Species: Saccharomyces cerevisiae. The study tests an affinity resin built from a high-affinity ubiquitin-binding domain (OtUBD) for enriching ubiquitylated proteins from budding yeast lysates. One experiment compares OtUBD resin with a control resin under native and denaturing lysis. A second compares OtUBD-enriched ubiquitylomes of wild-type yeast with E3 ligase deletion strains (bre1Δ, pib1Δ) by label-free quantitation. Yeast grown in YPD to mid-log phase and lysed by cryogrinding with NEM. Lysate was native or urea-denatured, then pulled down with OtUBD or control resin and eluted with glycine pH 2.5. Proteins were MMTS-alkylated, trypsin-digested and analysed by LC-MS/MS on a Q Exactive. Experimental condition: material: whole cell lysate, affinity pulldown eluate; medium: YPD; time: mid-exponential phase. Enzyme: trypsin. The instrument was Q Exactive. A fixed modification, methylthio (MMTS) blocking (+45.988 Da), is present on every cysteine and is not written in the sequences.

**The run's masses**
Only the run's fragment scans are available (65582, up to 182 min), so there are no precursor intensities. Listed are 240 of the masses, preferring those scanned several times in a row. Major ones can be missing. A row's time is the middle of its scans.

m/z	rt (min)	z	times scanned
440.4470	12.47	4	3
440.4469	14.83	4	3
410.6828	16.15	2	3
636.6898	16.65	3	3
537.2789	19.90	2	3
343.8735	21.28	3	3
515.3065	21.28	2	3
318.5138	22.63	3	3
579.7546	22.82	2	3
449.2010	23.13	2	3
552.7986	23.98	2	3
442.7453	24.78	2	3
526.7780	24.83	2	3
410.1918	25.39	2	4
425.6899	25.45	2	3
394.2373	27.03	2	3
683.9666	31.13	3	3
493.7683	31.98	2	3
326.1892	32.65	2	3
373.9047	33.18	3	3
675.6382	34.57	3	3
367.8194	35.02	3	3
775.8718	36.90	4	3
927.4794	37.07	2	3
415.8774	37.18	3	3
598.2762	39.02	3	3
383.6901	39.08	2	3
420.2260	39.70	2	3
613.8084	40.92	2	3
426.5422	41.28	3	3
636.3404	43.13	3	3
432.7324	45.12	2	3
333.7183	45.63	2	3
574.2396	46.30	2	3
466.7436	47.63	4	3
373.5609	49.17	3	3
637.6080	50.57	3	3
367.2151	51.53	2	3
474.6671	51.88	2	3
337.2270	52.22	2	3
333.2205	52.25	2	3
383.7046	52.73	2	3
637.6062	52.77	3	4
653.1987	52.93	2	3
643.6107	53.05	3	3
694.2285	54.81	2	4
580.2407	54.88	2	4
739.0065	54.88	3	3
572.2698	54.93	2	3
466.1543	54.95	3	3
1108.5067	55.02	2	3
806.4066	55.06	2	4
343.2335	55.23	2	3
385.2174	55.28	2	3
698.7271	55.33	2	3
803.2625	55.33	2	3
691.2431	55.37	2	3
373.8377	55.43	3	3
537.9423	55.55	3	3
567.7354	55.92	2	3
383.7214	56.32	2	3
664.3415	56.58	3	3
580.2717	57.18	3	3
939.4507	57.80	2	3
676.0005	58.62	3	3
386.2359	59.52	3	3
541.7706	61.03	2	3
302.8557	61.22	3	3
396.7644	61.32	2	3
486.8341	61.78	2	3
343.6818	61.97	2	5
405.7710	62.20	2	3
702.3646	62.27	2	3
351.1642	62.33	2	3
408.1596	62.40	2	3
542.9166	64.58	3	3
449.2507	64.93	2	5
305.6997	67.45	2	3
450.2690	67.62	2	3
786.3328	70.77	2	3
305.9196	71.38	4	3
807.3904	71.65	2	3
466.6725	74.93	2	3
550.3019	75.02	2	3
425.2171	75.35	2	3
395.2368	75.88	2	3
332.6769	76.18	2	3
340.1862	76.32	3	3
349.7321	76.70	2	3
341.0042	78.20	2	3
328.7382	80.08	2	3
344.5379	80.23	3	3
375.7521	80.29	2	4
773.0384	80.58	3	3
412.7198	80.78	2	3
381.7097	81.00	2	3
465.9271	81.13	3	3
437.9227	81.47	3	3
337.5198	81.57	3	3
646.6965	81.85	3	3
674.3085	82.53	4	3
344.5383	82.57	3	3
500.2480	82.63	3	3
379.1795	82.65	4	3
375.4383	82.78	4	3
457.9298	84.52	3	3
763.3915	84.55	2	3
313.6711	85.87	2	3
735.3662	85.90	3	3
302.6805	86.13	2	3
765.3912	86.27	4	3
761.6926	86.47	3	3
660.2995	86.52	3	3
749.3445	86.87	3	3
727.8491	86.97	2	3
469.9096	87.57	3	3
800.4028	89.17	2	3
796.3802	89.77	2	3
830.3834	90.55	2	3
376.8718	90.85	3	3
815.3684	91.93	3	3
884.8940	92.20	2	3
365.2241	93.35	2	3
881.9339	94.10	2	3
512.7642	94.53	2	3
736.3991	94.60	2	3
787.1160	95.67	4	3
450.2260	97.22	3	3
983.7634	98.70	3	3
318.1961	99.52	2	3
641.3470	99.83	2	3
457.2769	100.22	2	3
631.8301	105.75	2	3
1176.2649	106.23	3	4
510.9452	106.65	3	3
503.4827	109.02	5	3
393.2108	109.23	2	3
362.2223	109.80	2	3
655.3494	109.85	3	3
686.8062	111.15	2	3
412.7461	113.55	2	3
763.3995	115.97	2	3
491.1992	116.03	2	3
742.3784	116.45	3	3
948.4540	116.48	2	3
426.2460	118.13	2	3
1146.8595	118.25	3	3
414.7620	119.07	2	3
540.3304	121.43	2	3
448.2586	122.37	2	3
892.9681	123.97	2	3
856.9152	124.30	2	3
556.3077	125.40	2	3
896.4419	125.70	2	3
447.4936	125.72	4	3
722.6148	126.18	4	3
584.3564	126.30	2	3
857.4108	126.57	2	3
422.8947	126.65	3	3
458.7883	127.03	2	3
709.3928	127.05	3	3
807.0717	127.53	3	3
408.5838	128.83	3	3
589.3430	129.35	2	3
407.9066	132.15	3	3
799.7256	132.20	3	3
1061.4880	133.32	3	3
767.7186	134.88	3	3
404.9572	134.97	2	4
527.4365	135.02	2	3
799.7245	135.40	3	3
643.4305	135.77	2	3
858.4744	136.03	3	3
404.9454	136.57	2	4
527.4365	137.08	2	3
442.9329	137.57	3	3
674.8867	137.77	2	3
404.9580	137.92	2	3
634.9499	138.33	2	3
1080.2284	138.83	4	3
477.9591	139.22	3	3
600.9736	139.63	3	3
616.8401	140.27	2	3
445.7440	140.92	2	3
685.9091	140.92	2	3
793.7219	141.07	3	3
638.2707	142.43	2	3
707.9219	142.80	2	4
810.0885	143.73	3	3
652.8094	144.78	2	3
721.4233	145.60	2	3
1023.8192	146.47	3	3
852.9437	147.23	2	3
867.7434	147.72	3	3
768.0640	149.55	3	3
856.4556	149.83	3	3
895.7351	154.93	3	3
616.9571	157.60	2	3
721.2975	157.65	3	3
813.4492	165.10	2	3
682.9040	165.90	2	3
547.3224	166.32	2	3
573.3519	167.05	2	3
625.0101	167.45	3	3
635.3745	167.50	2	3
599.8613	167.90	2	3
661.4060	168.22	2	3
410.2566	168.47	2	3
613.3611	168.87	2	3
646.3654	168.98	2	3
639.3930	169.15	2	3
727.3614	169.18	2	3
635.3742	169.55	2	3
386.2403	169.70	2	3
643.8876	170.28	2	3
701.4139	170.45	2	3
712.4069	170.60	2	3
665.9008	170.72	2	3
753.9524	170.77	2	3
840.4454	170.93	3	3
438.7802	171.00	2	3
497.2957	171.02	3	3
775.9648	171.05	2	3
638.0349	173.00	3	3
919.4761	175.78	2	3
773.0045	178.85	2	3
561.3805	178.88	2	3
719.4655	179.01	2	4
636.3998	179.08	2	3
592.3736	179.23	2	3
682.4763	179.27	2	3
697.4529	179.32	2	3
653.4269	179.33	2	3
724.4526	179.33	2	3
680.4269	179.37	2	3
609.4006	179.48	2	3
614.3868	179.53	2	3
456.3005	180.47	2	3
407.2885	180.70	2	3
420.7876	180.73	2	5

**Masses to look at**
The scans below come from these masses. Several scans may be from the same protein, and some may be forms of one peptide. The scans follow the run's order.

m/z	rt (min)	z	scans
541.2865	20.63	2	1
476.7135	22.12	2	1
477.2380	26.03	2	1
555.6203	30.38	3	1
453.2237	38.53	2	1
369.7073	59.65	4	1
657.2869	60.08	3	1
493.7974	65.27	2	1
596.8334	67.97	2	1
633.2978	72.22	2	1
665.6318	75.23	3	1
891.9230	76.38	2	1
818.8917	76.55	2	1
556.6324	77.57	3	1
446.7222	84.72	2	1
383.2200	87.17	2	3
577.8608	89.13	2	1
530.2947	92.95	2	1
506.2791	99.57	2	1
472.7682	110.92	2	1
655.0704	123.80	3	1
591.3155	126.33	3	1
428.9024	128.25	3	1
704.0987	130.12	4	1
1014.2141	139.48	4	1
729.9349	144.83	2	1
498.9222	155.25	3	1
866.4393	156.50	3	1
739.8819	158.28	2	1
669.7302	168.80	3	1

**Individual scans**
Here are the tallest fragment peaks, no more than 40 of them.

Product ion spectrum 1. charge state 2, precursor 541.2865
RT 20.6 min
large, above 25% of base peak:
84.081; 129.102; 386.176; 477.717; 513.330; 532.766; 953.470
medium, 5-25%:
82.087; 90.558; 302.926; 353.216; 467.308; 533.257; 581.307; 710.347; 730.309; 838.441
Rank 1: KDKEYGVSR
Match probability: 99%
From: ATP-dependent RNA helicase DBP9 (DBP9, Q06218)
Peaks accounted for:
- imm(K-NH3), 84.081
- p-NH3++, 532.766
- y5+, 581.307
- y6+, 710.347
- y7+, 838.441
- y8+, 953.470

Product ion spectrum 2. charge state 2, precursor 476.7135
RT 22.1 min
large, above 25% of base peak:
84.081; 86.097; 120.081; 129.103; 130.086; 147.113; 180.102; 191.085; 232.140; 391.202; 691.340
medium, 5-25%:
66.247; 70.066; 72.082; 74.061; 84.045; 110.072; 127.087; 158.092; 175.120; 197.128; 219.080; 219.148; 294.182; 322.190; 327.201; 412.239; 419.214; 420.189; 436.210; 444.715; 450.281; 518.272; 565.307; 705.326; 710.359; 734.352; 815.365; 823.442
Rank 1: M(ox)ATDHSFK
Match probability: 98%
From: High osmolarity signaling protein SHO1 (SHO1, P40073)
Peaks accounted for:
- imm(T), 74.061
- imm(K-NH3), 84.081
- imm(H), 110.072
- imm(F), 120.081
- y1-H2O+, 129.103
- y1-NH3+, 130.086
- y1+, 147.113
- a2+, 191.085
- b2+, 219.080
- y2+, 294.182
- p-CH4SO++, 444.715
- y4+, 518.272
- y6+, 734.352

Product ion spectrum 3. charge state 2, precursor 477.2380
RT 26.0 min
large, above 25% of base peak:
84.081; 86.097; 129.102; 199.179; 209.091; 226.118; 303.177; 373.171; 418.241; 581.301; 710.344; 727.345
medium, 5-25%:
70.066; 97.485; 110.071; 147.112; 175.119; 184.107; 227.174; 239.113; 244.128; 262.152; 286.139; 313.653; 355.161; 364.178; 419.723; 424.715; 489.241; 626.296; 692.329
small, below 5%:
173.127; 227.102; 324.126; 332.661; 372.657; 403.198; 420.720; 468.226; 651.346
Rank 1: DKEYGVSR
Match probability: 99%
From: ATP-dependent RNA helicase DBP9 (DBP9, Q06218)
Peaks accounted for:
- imm(K-NH3), 84.081
- y1+, 175.119
- b2-H2O+, 226.118
- b2-NH3+, 227.102
- b2+, 244.128
- y2+, 262.152
- b3-H2O+, 355.161
- b3+, 373.171
- y4+, 418.241
- y7++, 419.723
- y5+, 581.301
- b6+, 692.329
- y6+, 710.344

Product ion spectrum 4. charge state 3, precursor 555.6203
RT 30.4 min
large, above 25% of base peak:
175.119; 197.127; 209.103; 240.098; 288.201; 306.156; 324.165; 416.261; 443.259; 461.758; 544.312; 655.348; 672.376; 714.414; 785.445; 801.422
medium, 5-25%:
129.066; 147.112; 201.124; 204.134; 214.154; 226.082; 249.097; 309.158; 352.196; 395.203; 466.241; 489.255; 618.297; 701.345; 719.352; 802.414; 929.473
Rank 1: QLQHQTQEQQQIR
Match probability: 99%
From: Uncharacterized protein YMR160W (YMR160W, Q03823)
Peaks accounted for:
- y1+, 175.119
- a2+, 214.154
- y2+, 288.201
- b5-H2O++, 309.158
- b3-H2O+, 352.196
- y3+, 416.261
- b4-H2O+, 489.255
- y4+, 544.312
- b5-NH3+, 618.297
- y5-NH3+, 655.348
- y5+, 672.376
- b6-NH3+, 719.352
- y6+, 801.422
- y7+, 929.473

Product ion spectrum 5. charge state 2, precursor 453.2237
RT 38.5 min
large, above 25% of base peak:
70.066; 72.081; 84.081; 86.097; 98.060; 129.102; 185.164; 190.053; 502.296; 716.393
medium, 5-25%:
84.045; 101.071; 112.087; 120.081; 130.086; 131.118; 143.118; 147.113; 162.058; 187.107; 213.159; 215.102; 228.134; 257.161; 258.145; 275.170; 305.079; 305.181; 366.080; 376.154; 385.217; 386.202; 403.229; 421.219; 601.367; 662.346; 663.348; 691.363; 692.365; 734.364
Rank 1: (ac)-M(ox)DVVQQK
Match probability: 99%
From: Uncharacterized protein YMR160W (YMR160W, Q03823)
Peaks accounted for:
- imm(V), 72.081
- imm(Q-NH3), 84.045
- imm(K-NH3), 84.081
- imm(Q), 101.071
- y1-H2O+, 129.102
- y1-NH3+, 130.086
- y1+, 147.113
- a1+, 162.058
- int. DV-CO, 187.107
- b1+, 190.053
- int. DV, 215.102
- int. VQ, 228.134
- y2-H2O+, 257.161
- y2-NH3+, 258.145
- y2+, 275.170
- b2+, 305.079
- a3+, 376.154
- y3-H2O+, 385.217
- y3-NH3+, 386.202
- y3+, 403.229
- y4+, 502.296
- y5+, 601.367
- y6+, 716.393

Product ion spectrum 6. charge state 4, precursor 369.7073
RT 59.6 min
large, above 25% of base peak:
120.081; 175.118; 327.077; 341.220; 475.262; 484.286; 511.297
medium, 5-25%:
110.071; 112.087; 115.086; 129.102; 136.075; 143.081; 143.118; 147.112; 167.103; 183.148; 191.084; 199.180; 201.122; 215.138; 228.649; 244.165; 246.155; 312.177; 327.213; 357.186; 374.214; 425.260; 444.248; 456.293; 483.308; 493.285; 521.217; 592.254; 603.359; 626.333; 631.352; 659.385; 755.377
Rank 1: GIRPSPLENSLHR
Match probability: 99%
From: High osmolarity signaling protein SHO1 (SHO1, P40073)
Peaks accounted for:
- imm(H), 110.071
- imm(R-NH3), 112.087
- a2+, 143.118
- y1+, 175.118
- y2+, 312.177
- b3+, 327.213
- y3+, 425.260
- b5-H2O+, 493.285
- b5+, 511.297
- y5+, 626.333
- y6+, 755.377

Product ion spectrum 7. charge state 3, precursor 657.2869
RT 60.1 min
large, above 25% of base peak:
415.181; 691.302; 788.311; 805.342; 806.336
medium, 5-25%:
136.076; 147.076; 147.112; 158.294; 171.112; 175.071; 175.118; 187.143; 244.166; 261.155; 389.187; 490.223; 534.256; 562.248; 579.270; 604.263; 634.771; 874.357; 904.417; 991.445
Rank 1: SSPTTDFQDSVNSNNDNK
Match probability: 99%
From: Uncharacterized protein YMR160W (YMR160W, Q03823)
Peaks accounted for:
- a2+, 147.076
- y1+, 147.112
- b2+, 175.071
- y2+, 261.155
- int. PTTD, 415.181
- y4+, 490.223
- int. PTTDF, 562.248
- y5+, 604.263
- y6+, 691.302
- y7-NH3+, 788.311
- y7+, 805.342
- y8+, 904.417
- y9+, 991.445

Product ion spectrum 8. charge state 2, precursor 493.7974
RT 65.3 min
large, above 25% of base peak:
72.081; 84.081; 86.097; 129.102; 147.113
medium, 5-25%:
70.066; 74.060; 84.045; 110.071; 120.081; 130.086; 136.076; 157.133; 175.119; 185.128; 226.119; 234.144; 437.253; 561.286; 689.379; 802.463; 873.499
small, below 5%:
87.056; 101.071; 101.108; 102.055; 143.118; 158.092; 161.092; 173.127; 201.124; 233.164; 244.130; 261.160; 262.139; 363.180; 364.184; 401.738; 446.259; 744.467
Rank 1: IALKDIADK
Match probability: 99%
From: Carbamoyl phosphate synthase arginine-specific large chain (CPA2, P03965)
Peaks accounted for:
- imm(K-NH3), 84.081
- imm(L/I), 86.097
- imm(K), 101.108
- y1-H2O+, 129.102
- y1-NH3+, 130.086
- y1+, 147.113
- a2+, 157.133
- b2+, 185.128
- y2-H2O+, 244.130
- y2+, 262.139
- y7++, 401.738
- y8++, 437.253
- y4+, 446.259
- y5+, 561.286
- y6+, 689.379
- y7+, 802.463
- y8+, 873.499

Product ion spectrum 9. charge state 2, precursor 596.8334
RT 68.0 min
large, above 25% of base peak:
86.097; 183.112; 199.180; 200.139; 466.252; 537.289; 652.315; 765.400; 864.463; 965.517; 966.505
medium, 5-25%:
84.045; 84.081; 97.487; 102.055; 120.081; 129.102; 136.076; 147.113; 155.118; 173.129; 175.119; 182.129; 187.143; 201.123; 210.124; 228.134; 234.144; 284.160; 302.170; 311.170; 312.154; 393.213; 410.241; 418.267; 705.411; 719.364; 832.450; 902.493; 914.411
Rank 1: ILNM(ox)STVALSK
Match probability: 99%
From: Serine/threonine-protein phosphatase 2B catalytic subunit A1 (CNA1, P23287)
Peaks accounted for:
- imm(K-NH3), 84.081
- imm(L/I), 86.097
- y1-H2O+, 129.102
- y1+, 147.113
- a2+, 199.180
- y2+, 234.144
- y4+, 418.267
- y7+, 705.411
- y9-CH4SO+, 902.493
- y9+, 966.505

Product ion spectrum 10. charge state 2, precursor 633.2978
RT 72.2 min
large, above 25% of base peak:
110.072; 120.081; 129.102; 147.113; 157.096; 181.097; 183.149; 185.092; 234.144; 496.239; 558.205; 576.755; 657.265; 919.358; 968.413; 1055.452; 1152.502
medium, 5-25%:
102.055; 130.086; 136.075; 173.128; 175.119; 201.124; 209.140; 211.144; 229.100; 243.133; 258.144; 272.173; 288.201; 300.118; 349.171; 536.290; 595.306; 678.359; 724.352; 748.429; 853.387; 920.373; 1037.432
Rank 1: IPSDEEVFDSK
Match probability: 99%
From: Serine/threonine-protein phosphatase 2B catalytic subunit A1 (CNA1, P23287)
Peaks accounted for:
- imm(E), 102.055
- imm(F), 120.081
- y1-H2O+, 129.102
- y1-NH3+, 130.086
- y1+, 147.113
- int. PS-CO, 157.096
- a2+, 183.149
- int. PS, 185.092
- b2+, 211.144
- y2+, 234.144
- int. PSD, 300.118
- y3+, 349.171
- y4+, 496.239
- int. PSDEE, 558.205
- y10++, 576.755
- y5+, 595.306
- y6+, 724.352
- y7+, 853.387
- y8+, 968.413
- y9-H2O+, 1037.432
- y9+, 1055.452
- y10+, 1152.502

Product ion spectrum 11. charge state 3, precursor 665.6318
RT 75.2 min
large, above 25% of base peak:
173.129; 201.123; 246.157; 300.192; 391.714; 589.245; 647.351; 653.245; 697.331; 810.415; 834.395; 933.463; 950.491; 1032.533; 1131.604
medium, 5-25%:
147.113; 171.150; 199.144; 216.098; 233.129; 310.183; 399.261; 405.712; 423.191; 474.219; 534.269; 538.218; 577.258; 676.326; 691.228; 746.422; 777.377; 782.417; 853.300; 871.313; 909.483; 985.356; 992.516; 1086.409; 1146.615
Rank 1: no reliable match

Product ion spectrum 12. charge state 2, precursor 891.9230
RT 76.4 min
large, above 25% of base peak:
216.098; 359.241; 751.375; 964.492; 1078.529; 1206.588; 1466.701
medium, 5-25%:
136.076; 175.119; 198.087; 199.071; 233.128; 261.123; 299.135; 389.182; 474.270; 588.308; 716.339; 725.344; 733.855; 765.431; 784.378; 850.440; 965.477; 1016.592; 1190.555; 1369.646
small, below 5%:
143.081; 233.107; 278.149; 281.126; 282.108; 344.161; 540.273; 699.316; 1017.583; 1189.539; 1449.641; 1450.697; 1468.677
Rank 1: NTTPYQNNVYNDAIR
Match probability: 99%
From: High osmolarity signaling protein SHO1 (SHO1, P40073)
Peaks accounted for:
- imm(Y), 136.076
- y1+, 175.119
- b2-H2O+, 198.087
- b2-NH3+, 199.071
- b2+, 216.098
- int. PY-CO, 233.128
- int. PY, 261.123
- b3-H2O+, 299.135
- y3+, 359.241
- int. PYQ, 389.182
- y4+, 474.270
- y5+, 588.308
- int. PYQNNV, 716.339
- y12-NH3++, 725.344
- y12++, 733.855
- y6+, 751.375
- y13++, 784.378
- y7+, 850.440
- y8+, 964.492
- y9+, 1078.529
- y10+, 1206.588
- y11+, 1369.646
- y12+, 1466.701

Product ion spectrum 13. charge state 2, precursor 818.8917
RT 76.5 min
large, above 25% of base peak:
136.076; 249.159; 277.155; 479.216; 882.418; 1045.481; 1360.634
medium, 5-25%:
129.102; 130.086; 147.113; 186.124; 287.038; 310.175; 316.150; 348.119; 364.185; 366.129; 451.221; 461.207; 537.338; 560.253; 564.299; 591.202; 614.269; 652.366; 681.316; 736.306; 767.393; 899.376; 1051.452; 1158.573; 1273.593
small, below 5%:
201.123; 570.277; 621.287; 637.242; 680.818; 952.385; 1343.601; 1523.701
Rank 1: IYSDIYDDDKVYK
Match probability: 99%
From: Uncharacterized protein YMR160W (YMR160W, Q03823)
Peaks accounted for:
- y1-H2O+, 129.102
- y1-NH3+, 130.086
- imm(Y), 136.076
- y1+, 147.113
- a2+, 249.159
- b2+, 277.155
- y2+, 310.175
- int. SDI, 316.150
- int. YSD-H2O, 348.119
- b3+, 364.185
- int. YSD, 366.129
- a4+, 451.221
- b4-H2O+, 461.207
- b4+, 479.216
- y4+, 537.338
- y5+, 652.366
- y11++, 680.818
- y11++ iso1, 681.316
- y6+, 767.393
- y7+, 882.418
- y8+, 1045.481
- y9+, 1158.573
- y10+, 1273.593
- y11-NH3+, 1343.601
- y11+, 1360.634
- y12+, 1523.701

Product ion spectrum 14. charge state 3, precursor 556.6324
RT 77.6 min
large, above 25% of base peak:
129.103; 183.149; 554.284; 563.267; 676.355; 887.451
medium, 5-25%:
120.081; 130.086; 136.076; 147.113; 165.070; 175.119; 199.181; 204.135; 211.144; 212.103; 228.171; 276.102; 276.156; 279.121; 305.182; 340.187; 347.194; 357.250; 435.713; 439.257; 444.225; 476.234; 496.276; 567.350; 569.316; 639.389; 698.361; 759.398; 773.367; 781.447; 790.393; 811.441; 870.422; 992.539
Rank 1: VKPIEVDPNLSEAEK
Match probability: 99%
From: General amino-acid permease GAP1 (GAP1, P19145)
Peaks accounted for:
- y1-H2O+, 129.103
- y1-NH3+, 130.086
- y1+, 147.113
- b2-NH3+, 211.144
- int. PN, 212.103
- b2+, 228.171
- y2+, 276.156
- int. PIE, 340.187
- y3+, 347.194
- y8-NH3++, 435.713
- int. PIEV, 439.257
- y8++, 444.225
- y4+, 476.234
- int. PIEVD, 554.284
- y5+, 563.267
- b5+, 567.350
- y6+, 676.355
- y7-NH3+, 773.367
- b7+, 781.447
- y7+, 790.393
- y8-NH3+, 870.422
- y8+, 887.451
- b9+, 992.539

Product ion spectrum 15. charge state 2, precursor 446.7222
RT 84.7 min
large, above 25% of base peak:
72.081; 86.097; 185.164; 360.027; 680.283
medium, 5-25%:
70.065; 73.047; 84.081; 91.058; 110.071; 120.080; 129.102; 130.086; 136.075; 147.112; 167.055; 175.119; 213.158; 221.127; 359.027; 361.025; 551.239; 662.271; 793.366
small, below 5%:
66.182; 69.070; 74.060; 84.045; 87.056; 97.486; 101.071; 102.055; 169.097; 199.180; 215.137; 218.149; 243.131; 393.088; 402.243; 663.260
Rank 1: VIECNIR
Match probability: 99%
From: Carbamoyl phosphate synthase arginine-specific large chain (CPA2, P03965)
Peaks accounted for:
- imm(V), 72.081
- imm(E-H2O), 84.045
- imm(L/I), 86.097
- imm(N), 87.056
- imm(E), 102.055
- y1+, 175.119
- a2+, 185.164
- b2+, 213.158
- int. IE-CO, 215.137
- int. IE, 243.131
- int. ECN, 393.088
- y3+, 402.243
- y4+, 551.239
- y5-H2O+, 662.271
- y5-NH3+, 663.260
- y5+, 680.283
- y6+, 793.366

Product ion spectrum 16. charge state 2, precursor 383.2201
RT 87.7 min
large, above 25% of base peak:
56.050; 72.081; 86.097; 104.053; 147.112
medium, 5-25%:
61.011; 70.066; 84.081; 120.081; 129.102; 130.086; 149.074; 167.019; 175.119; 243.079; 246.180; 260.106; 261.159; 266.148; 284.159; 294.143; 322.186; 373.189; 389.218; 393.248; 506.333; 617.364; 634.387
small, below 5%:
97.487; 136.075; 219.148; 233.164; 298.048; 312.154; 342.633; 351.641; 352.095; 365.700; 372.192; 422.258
Rank 1: no reliable match

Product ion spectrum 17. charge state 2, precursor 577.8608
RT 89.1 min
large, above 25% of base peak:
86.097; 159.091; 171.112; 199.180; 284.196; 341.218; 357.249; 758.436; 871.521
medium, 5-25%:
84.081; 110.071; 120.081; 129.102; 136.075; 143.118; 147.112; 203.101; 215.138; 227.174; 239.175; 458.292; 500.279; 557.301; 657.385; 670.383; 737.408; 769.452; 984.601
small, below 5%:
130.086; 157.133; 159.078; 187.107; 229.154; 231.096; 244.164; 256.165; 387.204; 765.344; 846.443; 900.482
Rank 1: VAIITAQTPLK
Match probability: 99%
From: General amino-acid permease GAP1 (GAP1, P19145)
Peaks accounted for:
- imm(K-NH3), 84.081
- imm(L/I), 86.097
- y1-H2O+, 129.102
- y1-NH3+, 130.086
- a2+, 143.118
- y1+, 147.112
- b2+, 171.112
- int. II-CO, 199.180
- int. IT, 215.138
- int. II, 227.174
- b3+, 284.196
- y3+, 357.249
- y4+, 458.292
- y6+, 657.385
- y7+, 758.436
- y8+, 871.521
- y9+, 984.601
Probable second peptide in the scan: VGVMVLGPAGAGK, charge 2, m/z 578.33; its peaks: b3+ 256.165, b4+ 387.204, y6+ 500.279, y7+ 557.301, y8+ 670.383, y9+ 769.452

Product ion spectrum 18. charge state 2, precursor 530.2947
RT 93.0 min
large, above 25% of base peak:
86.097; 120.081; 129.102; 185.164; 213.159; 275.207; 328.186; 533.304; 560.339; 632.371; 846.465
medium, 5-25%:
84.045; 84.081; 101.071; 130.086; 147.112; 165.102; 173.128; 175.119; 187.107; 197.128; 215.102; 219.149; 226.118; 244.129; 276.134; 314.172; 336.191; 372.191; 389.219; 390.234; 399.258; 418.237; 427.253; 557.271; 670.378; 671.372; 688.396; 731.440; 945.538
Rank 1: (pyro)-QLFQGIDKK
Match probability: 99%
From: Uncharacterized protein YMR160W (YMR160W, Q03823)
Peaks accounted for:
- a1+, 84.045
- imm(K-NH3), 84.081
- imm(L/I), 86.097
- imm(Q), 101.071
- imm(F), 120.081
- y1-H2O+, 129.102
- y1-NH3+, 130.086
- y1+, 147.112
- a2+, 197.128
- int. DK, 244.129
- y2+, 275.207
- int. FQ, 276.134
- y6-NH3++, 336.191
- b3+, 372.191
- int. LFQ, 389.219
- y3+, 390.234
- y7++, 418.237
- b5+, 557.271
- y5+, 560.339
- y6-NH3+, 671.372
- y6+, 688.396

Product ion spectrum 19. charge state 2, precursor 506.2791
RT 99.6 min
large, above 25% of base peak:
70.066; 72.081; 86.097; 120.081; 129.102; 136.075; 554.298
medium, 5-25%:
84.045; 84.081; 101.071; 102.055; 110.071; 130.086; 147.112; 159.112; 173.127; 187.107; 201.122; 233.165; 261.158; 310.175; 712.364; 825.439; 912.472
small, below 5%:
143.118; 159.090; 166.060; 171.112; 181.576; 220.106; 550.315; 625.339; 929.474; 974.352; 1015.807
Rank 1: VSLSAPFYK
Match probability: 99%
From: Guanine nucleotide exchange factor subunit RGP1 (RGP1, P16664)
Peaks accounted for:
- imm(P), 70.066
- imm(V), 72.081
- imm(K-NH3), 84.081
- imm(L/I), 86.097
- imm(F), 120.081
- y1-H2O+, 129.102
- y1-NH3+, 130.086
- imm(Y), 136.075
- y1+, 147.112
- a2+, 159.112
- int. SL-CO, 173.127
- b2+, 187.107
- int. SL, 201.122
- y2+, 310.175
- y4+, 554.298
- y5+, 625.339
- y6+, 712.364
- y7+, 825.439
- y8+, 912.472

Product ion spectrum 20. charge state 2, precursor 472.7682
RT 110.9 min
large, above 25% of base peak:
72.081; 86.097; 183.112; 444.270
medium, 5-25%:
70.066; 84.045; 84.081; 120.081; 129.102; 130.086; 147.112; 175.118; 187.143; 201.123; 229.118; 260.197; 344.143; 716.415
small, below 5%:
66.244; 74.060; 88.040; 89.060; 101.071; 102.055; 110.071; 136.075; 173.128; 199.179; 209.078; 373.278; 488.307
Rank 1: EVDLDLLK
Match probability: 99%
From: General amino-acid permease GAP1 (GAP1, P19145)
Peaks accounted for:
- imm(V), 72.081
- imm(E-H2O), 84.045
- imm(K-NH3), 84.081
- imm(L/I), 86.097
- imm(D), 88.040
- a1+, 102.055
- y1-H2O+, 129.102
- y1-NH3+, 130.086
- y1+, 147.112
- a2+, 201.123
- b2+, 229.118
- y2+, 260.197
- b3+, 344.143
- y3+, 373.278
- y4+, 488.307
- y6+, 716.415

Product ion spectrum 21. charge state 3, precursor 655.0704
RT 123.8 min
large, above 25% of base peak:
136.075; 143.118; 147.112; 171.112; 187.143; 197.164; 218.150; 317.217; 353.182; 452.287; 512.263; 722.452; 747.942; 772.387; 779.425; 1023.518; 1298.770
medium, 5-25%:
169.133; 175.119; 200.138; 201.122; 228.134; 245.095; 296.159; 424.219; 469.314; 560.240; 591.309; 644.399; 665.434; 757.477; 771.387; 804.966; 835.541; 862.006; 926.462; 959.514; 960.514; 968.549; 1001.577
Rank 1: KLLNPVGLQDKIDLVVAK
Match probability: 99%
From: Phosphoacetylglucosamine mutase (PCM1, P38628)
Peaks accounted for:
- y1+, 147.112
- b3-H2O++, 169.133
- y2-H2O+, 200.138
- y2-NH3+, 201.122
- y2+, 218.150
- y3+, 317.217
- b4-NH3+, 452.287
- b4+, 469.314
- y6+, 644.399
- b6+, 665.434
- b7+, 722.452
- y14++, 747.942
- y7+, 757.477
- y15++, 804.966
- b8+, 835.541
- y12+, 1298.770

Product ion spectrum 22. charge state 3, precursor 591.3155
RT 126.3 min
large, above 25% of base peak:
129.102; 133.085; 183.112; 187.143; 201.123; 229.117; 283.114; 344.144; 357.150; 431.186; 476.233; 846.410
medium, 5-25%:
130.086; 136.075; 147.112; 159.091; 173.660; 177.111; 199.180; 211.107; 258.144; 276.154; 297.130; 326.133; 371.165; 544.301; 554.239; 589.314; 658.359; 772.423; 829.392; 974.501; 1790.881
Compared with scan 20, this peptide measures about 827.40 Da heavier. Shared peaks include scan 20's b2+, b3+ and y1+.
Rank 1: EVDLDLLKQEIAEEK
Match probability: 99%
From: General amino-acid permease GAP1 (GAP1, P19145)
Peaks accounted for:
- y1-H2O+, 129.102
- y1-NH3+, 130.086
- y1+, 147.112
- a2+, 201.123
- b2-H2O+, 211.107
- b2+, 229.117
- y2-H2O+, 258.144
- y2+, 276.154
- b3-H2O+, 326.133
- b3+, 344.144
- y4+, 476.233
- y9++, 544.301
- b5-H2O+, 554.239
- y5+, 589.314
- y11++, 658.359
- y13++, 772.423
- y7-NH3+, 829.392
- y7+, 846.410
- y8+, 974.501

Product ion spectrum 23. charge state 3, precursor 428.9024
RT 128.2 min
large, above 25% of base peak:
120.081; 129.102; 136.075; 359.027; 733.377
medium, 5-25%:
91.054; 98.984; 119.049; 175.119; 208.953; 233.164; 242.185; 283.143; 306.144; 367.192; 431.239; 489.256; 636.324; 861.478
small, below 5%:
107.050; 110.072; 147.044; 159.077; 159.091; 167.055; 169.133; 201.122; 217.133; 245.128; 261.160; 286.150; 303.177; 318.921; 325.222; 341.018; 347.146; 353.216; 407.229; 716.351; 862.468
Rank 1: YFLKPFWQR
Match probability: 99%
From: Choline/ethanolaminephosphotransferase 1 (EPT1, P22140)
Peaks accounted for:
- imm(F), 120.081
- imm(Y), 136.075
- imm(W), 159.091
- y1+, 175.119
- int. PF-CO, 217.133
- int. FL-CO, 233.164
- int. LK, 242.185
- int. PF, 245.128
- int. FL, 261.160
- a2+, 283.143
- y2-NH3+, 286.150
- y2+, 303.177
- y5++, 367.192
- y6++, 431.239
- y3+, 489.256
- y4+, 636.324
- y5-NH3+, 716.351
- y5+, 733.377
- y6+, 861.478

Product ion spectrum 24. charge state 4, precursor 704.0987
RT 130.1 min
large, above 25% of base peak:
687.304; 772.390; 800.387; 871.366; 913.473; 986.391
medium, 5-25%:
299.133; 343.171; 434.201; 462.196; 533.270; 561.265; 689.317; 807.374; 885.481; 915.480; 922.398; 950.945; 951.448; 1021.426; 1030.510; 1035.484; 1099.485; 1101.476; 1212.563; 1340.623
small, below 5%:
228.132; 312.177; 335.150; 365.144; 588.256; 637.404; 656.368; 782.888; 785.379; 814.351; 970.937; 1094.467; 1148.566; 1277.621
Rank 1: RAN(deam)GETGIIPSNYVQLIDGPEEM(ox)HR
Match probability: 90%
From: High osmolarity signaling protein SHO1 (SHO1, P40073)
Peaks accounted for:
- int. VQ, 228.132
- int. PSN, 299.133
- y2+, 312.177
- b7-H2O++, 335.150
- b3+, 343.171
- int. SNY, 365.144
- int. PSNY, 462.196
- int. PSNYV, 561.265
- y4+, 588.256
- b7+, 687.304
- a8+, 772.390
- b8+, 800.387
- y7-CH4SO+, 807.374
- y6+, 814.351
- y7+, 871.366
- a9+, 885.481
- b9+, 913.473
- y8-CH4SO+, 922.398
- y16++, 950.945
- y16++ iso1, 951.448
- y8+, 986.391
- y9-CH4SO+, 1035.484
- y9+, 1099.485
- y10-CH4SO+, 1148.566
- y10+, 1212.563
- y11+, 1340.623

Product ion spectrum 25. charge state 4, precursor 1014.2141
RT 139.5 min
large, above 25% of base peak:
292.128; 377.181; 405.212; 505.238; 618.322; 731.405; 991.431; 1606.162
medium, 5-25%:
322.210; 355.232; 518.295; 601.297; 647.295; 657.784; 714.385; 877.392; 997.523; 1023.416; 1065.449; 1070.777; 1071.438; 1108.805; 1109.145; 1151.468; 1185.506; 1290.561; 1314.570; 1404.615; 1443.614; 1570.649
Rank 1: NVYQLLIATDDTEYIKEEDDEIEEGHNTENQEEK
Match probability: 90%
From: ATP-dependent RNA helicase DBP9 (DBP9, Q06218)
Peaks accounted for:
- int. YQ, 292.128
- int. QLL, 355.232
- b3+, 377.181
- int. YQL, 405.212
- b4+, 505.238
- int. YQLL, 518.295
- b5-NH3+, 601.297
- b5+, 618.322
- y5+, 647.295
- y11++, 657.784
- b6-NH3+, 714.385
- b6+, 731.405
- y7+, 877.392
- y8+, 991.431
- y27+++, 1070.777
- y19++, 1151.468
- y10+, 1185.506
- y11+, 1314.570
- y23++, 1404.615
- y12+, 1443.614

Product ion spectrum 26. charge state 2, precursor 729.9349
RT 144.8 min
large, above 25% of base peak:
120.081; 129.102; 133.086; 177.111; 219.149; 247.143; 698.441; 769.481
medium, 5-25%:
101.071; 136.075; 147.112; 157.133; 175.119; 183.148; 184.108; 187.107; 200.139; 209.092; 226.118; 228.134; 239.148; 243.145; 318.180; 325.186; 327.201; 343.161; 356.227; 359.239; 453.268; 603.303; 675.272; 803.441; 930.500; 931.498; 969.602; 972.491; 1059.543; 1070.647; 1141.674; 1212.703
Rank 1: VFAATSIAPLELVK
Match probability: 99%
From: Mitochondrial carrier protein MTM1 (MTM1, P53320)
Peaks accounted for:
- imm(F), 120.081
- y1-H2O+, 129.102
- y1+, 147.112
- a2+, 219.149
- b2+, 247.143
- b3+, 318.180
- int. PLEL, 453.268
- y6+, 698.441
- y7+, 769.481
- y9+, 969.602
- y10+, 1070.647
- y11+, 1141.674
- y12+, 1212.703
Probable second peptide in the scan: NKLNDLEDALQQAKEDLAR, charge 3, m/z 728.71; its peaks: y1+ 175.119, b2+ 243.145, b3+ 356.227, y3+ 359.239, y5+ 603.303, y8+ 930.500

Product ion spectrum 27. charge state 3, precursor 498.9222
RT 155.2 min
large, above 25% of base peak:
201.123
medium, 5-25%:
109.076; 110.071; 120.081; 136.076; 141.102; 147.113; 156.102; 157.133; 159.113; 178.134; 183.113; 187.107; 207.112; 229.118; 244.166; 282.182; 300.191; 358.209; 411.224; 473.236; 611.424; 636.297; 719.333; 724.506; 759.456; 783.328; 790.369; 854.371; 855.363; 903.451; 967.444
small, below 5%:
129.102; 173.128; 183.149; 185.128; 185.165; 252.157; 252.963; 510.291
Rank 1: DILSVLAM(ox)YDNPK
Match probability: 99%
From: Uncharacterized protein YMR160W (YMR160W, Q03823)
Peaks accounted for:
- y1-H2O+, 129.102
- imm(Y), 136.076
- y1+, 147.113
- int. LA-CO, 157.133
- int. SV-CO, 159.113
- int. LA, 185.128
- int. SV, 187.107
- a2+, 201.123
- b2+, 229.118
- y2+, 244.166
- int. LSV-H2O, 282.182
- int. LSV, 300.191
- y3+, 358.209
- b4-H2O+, 411.224
- y4+, 473.236
- b5-H2O+, 510.291
- y5+, 636.297
- y6-CH4SO+, 719.333
- y6+, 783.328
- y7-CH4SO+, 790.369
- y7+, 854.371
- y8-CH4SO+, 903.451

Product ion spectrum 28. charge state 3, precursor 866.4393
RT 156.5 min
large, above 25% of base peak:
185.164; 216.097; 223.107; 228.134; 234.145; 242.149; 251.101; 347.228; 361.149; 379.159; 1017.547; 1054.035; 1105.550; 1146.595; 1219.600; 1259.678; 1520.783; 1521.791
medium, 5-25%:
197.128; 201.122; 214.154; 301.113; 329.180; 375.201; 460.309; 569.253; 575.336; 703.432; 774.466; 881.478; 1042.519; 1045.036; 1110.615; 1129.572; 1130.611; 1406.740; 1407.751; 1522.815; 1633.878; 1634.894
Rank 1: YSQLNTEQINFLENEAKDIISK
Match probability: 99%
From: Uncharacterized protein YMR160W (YMR160W, Q03823)
Peaks accounted for:
- int. IS, 201.122
- int. QL-CO, 214.154
- int. SQ, 216.097
- a2+, 223.107
- int. LN, 228.134
- y2+, 234.145
- int. QL, 242.149
- b2+, 251.101
- int. SQL, 329.180
- y3+, 347.228
- b3-H2O+, 361.149
- int. INF, 375.201
- b3+, 379.159
- y4+, 460.309
- y5+, 575.336
- y6+, 703.432
- y7+, 774.466
- y15++, 881.478
- y9+, 1017.547
- y18-NH3++, 1045.036
- y10-NH3+, 1129.572
- y10+, 1146.595
- y11+, 1259.678
- y12+, 1406.740
- y12+ iso1, 1407.751
- y13+, 1520.783
- y13+ iso1, 1521.791
- y14+, 1633.878
- y14+ iso1, 1634.894

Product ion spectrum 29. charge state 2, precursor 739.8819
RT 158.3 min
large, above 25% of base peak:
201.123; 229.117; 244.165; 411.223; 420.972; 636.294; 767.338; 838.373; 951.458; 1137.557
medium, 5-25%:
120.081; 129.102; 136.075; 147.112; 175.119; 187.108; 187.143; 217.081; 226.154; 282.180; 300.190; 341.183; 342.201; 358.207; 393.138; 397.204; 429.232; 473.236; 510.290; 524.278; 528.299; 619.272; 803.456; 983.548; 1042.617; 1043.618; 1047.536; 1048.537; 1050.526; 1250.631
Relative to scan 27, this peptide measures about 16.00 Da lighter. Recurring here: that scan's b2+, y1+, y2+, y3+, y4+ and y5+. Moved by the same mass: scan 27's y6+ to 767.338, y7+ to 838.373.
Rank 1: DILSVLAMYDNPK
Match probability: 99%
From: Uncharacterized protein YMR160W (YMR160W, Q03823)
Peaks accounted for:
- y1-H2O+, 129.102
- imm(Y), 136.075
- y1+, 147.112
- int. SV, 187.108
- a2+, 201.123
- y2-H2O+, 226.154
- b2+, 229.117
- y2+, 244.165
- int. LSV-H2O, 282.180
- int. LSV, 300.190
- y3-NH3+, 341.183
- b3+, 342.201
- y3+, 358.207
- int. YDN, 393.138
- b4-H2O+, 411.223
- b4+, 429.232
- y4+, 473.236
- b5-H2O+, 510.290
- b5+, 528.299
- y5-NH3+, 619.272
- y5+, 636.294
- y6+, 767.338
- y7+, 838.373
- y8+, 951.458
- y9+, 1050.526
- y10+, 1137.557
- y11+, 1250.631

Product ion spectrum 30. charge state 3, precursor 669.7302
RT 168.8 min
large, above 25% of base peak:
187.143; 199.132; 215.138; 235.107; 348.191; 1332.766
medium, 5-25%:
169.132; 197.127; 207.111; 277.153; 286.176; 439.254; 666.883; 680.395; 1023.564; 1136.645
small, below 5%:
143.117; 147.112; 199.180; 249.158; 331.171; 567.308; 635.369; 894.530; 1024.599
Rank 1: TLAYLIPVIETILEYKK
Match probability: 99%
From: ATP-dependent RNA helicase DBP9 (DBP9, Q06218)
Peaks accounted for:
- y1+, 147.112
- a2+, 187.143
- b2-H2O+, 197.127
- int. AY-CO, 207.111
- b2+, 215.138
- int. AY, 235.107
- int. YL-CO, 249.158
- int. YL, 277.153
- b3+, 286.176
- int. LAY, 348.191
- y7-NH3++, 439.254
- y4+, 567.308
- y11++, 666.883
- y5+, 680.395
- y7+, 894.530
- y8+, 1023.564
- y9+, 1136.645
- y11+, 1332.766

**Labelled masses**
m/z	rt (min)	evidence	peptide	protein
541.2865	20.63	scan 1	KDKEYGVSR	DBP9
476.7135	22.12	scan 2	M(ox)ATDHSFK	SHO1
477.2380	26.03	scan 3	DKEYGVSR	DBP9
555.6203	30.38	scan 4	QLQHQTQEQQQIR	YMR160W
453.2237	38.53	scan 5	(ac)-M(ox)DVVQQK	YMR160W
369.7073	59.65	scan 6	GIRPSPLENSLHR	SHO1
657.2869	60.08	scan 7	SSPTTDFQDSVNSNNDNK	YMR160W
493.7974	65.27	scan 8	IALKDIADK	CPA2
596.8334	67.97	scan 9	ILNM(ox)STVALSK	CNA1
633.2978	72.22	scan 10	IPSDEEVFDSK	CNA1
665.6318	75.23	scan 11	unlabelled	-
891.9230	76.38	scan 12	NTTPYQNNVYNDAIR	SHO1
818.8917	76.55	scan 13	IYSDIYDDDKVYK	YMR160W
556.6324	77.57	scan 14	VKPIEVDPNLSEAEK	GAP1
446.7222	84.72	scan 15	VIECNIR	CPA2
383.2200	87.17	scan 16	unlabelled	-
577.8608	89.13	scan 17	VAIITAQTPLK	GAP1
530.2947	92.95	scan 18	(pyro)-QLFQGIDKK	YMR160W
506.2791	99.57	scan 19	VSLSAPFYK	RGP1
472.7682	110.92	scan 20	EVDLDLLK	GAP1
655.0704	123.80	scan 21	KLLNPVGLQDKIDLVVAK	PCM1
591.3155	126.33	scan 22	EVDLDLLKQEIAEEK	GAP1
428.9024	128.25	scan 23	YFLKPFWQR	EPT1
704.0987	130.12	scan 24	RAN(deam)GETGIIPSNYVQLIDGPEEM(ox)HR	SHO1
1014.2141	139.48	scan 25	NVYQLLIATDDTEYIKEEDDEIEEGHNTENQEEK	DBP9
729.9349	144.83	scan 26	VFAATSIAPLELVK	MTM1
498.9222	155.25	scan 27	DILSVLAM(ox)YDNPK	YMR160W
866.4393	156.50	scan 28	YSQLNTEQINFLENEAKDIISK	YMR160W
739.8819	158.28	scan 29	DILSVLAMYDNPK	YMR160W
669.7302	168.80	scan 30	TLAYLIPVIETILEYKK	DBP9

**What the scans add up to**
- Scans 1, 3, 25 and 30: 4 peptides of ATP-dependent RNA helicase DBP9 (DBP9, Q06218). These scans cover residues 69-85, 322-355 and 377-385 of its 594 residues.
- Scans 2, 6, 12 and 24: 4 peptides of High osmolarity signaling protein SHO1 (SHO1, P40073). These scans cover residues 17-24, 162-174, 182-196 and 343-367 of its 367 residues.
- Scans 4, 5, 7, 13, 18, 27, 28 and 29: 7 peptides of Uncharacterized protein YMR160W (YMR160W, Q03823). These scans cover residues 1-7, 11-23, 67-84, 111-132, 422-430, 664-676 and 795-807 of its 816 residues.
- Scans 8 and 15: 2 peptides of Carbamoyl phosphate synthase arginine-specific large chain (CPA2, P03965). These scans cover residues 826-834 and 859-865 of its 1118 residues.
- Scans 9 and 10: 2 peptides of Serine/threonine-protein phosphatase 2B catalytic subunit A1 (CNA1, P23287). These scans cover residues 56-66 and 93-103 of its 553 residues.
- Scans 14, 17, 20 and 22: 4 peptides of General amino-acid permease GAP1 (GAP1, P19145). These scans cover residues 62-87 and 571-585 of its 602 residues.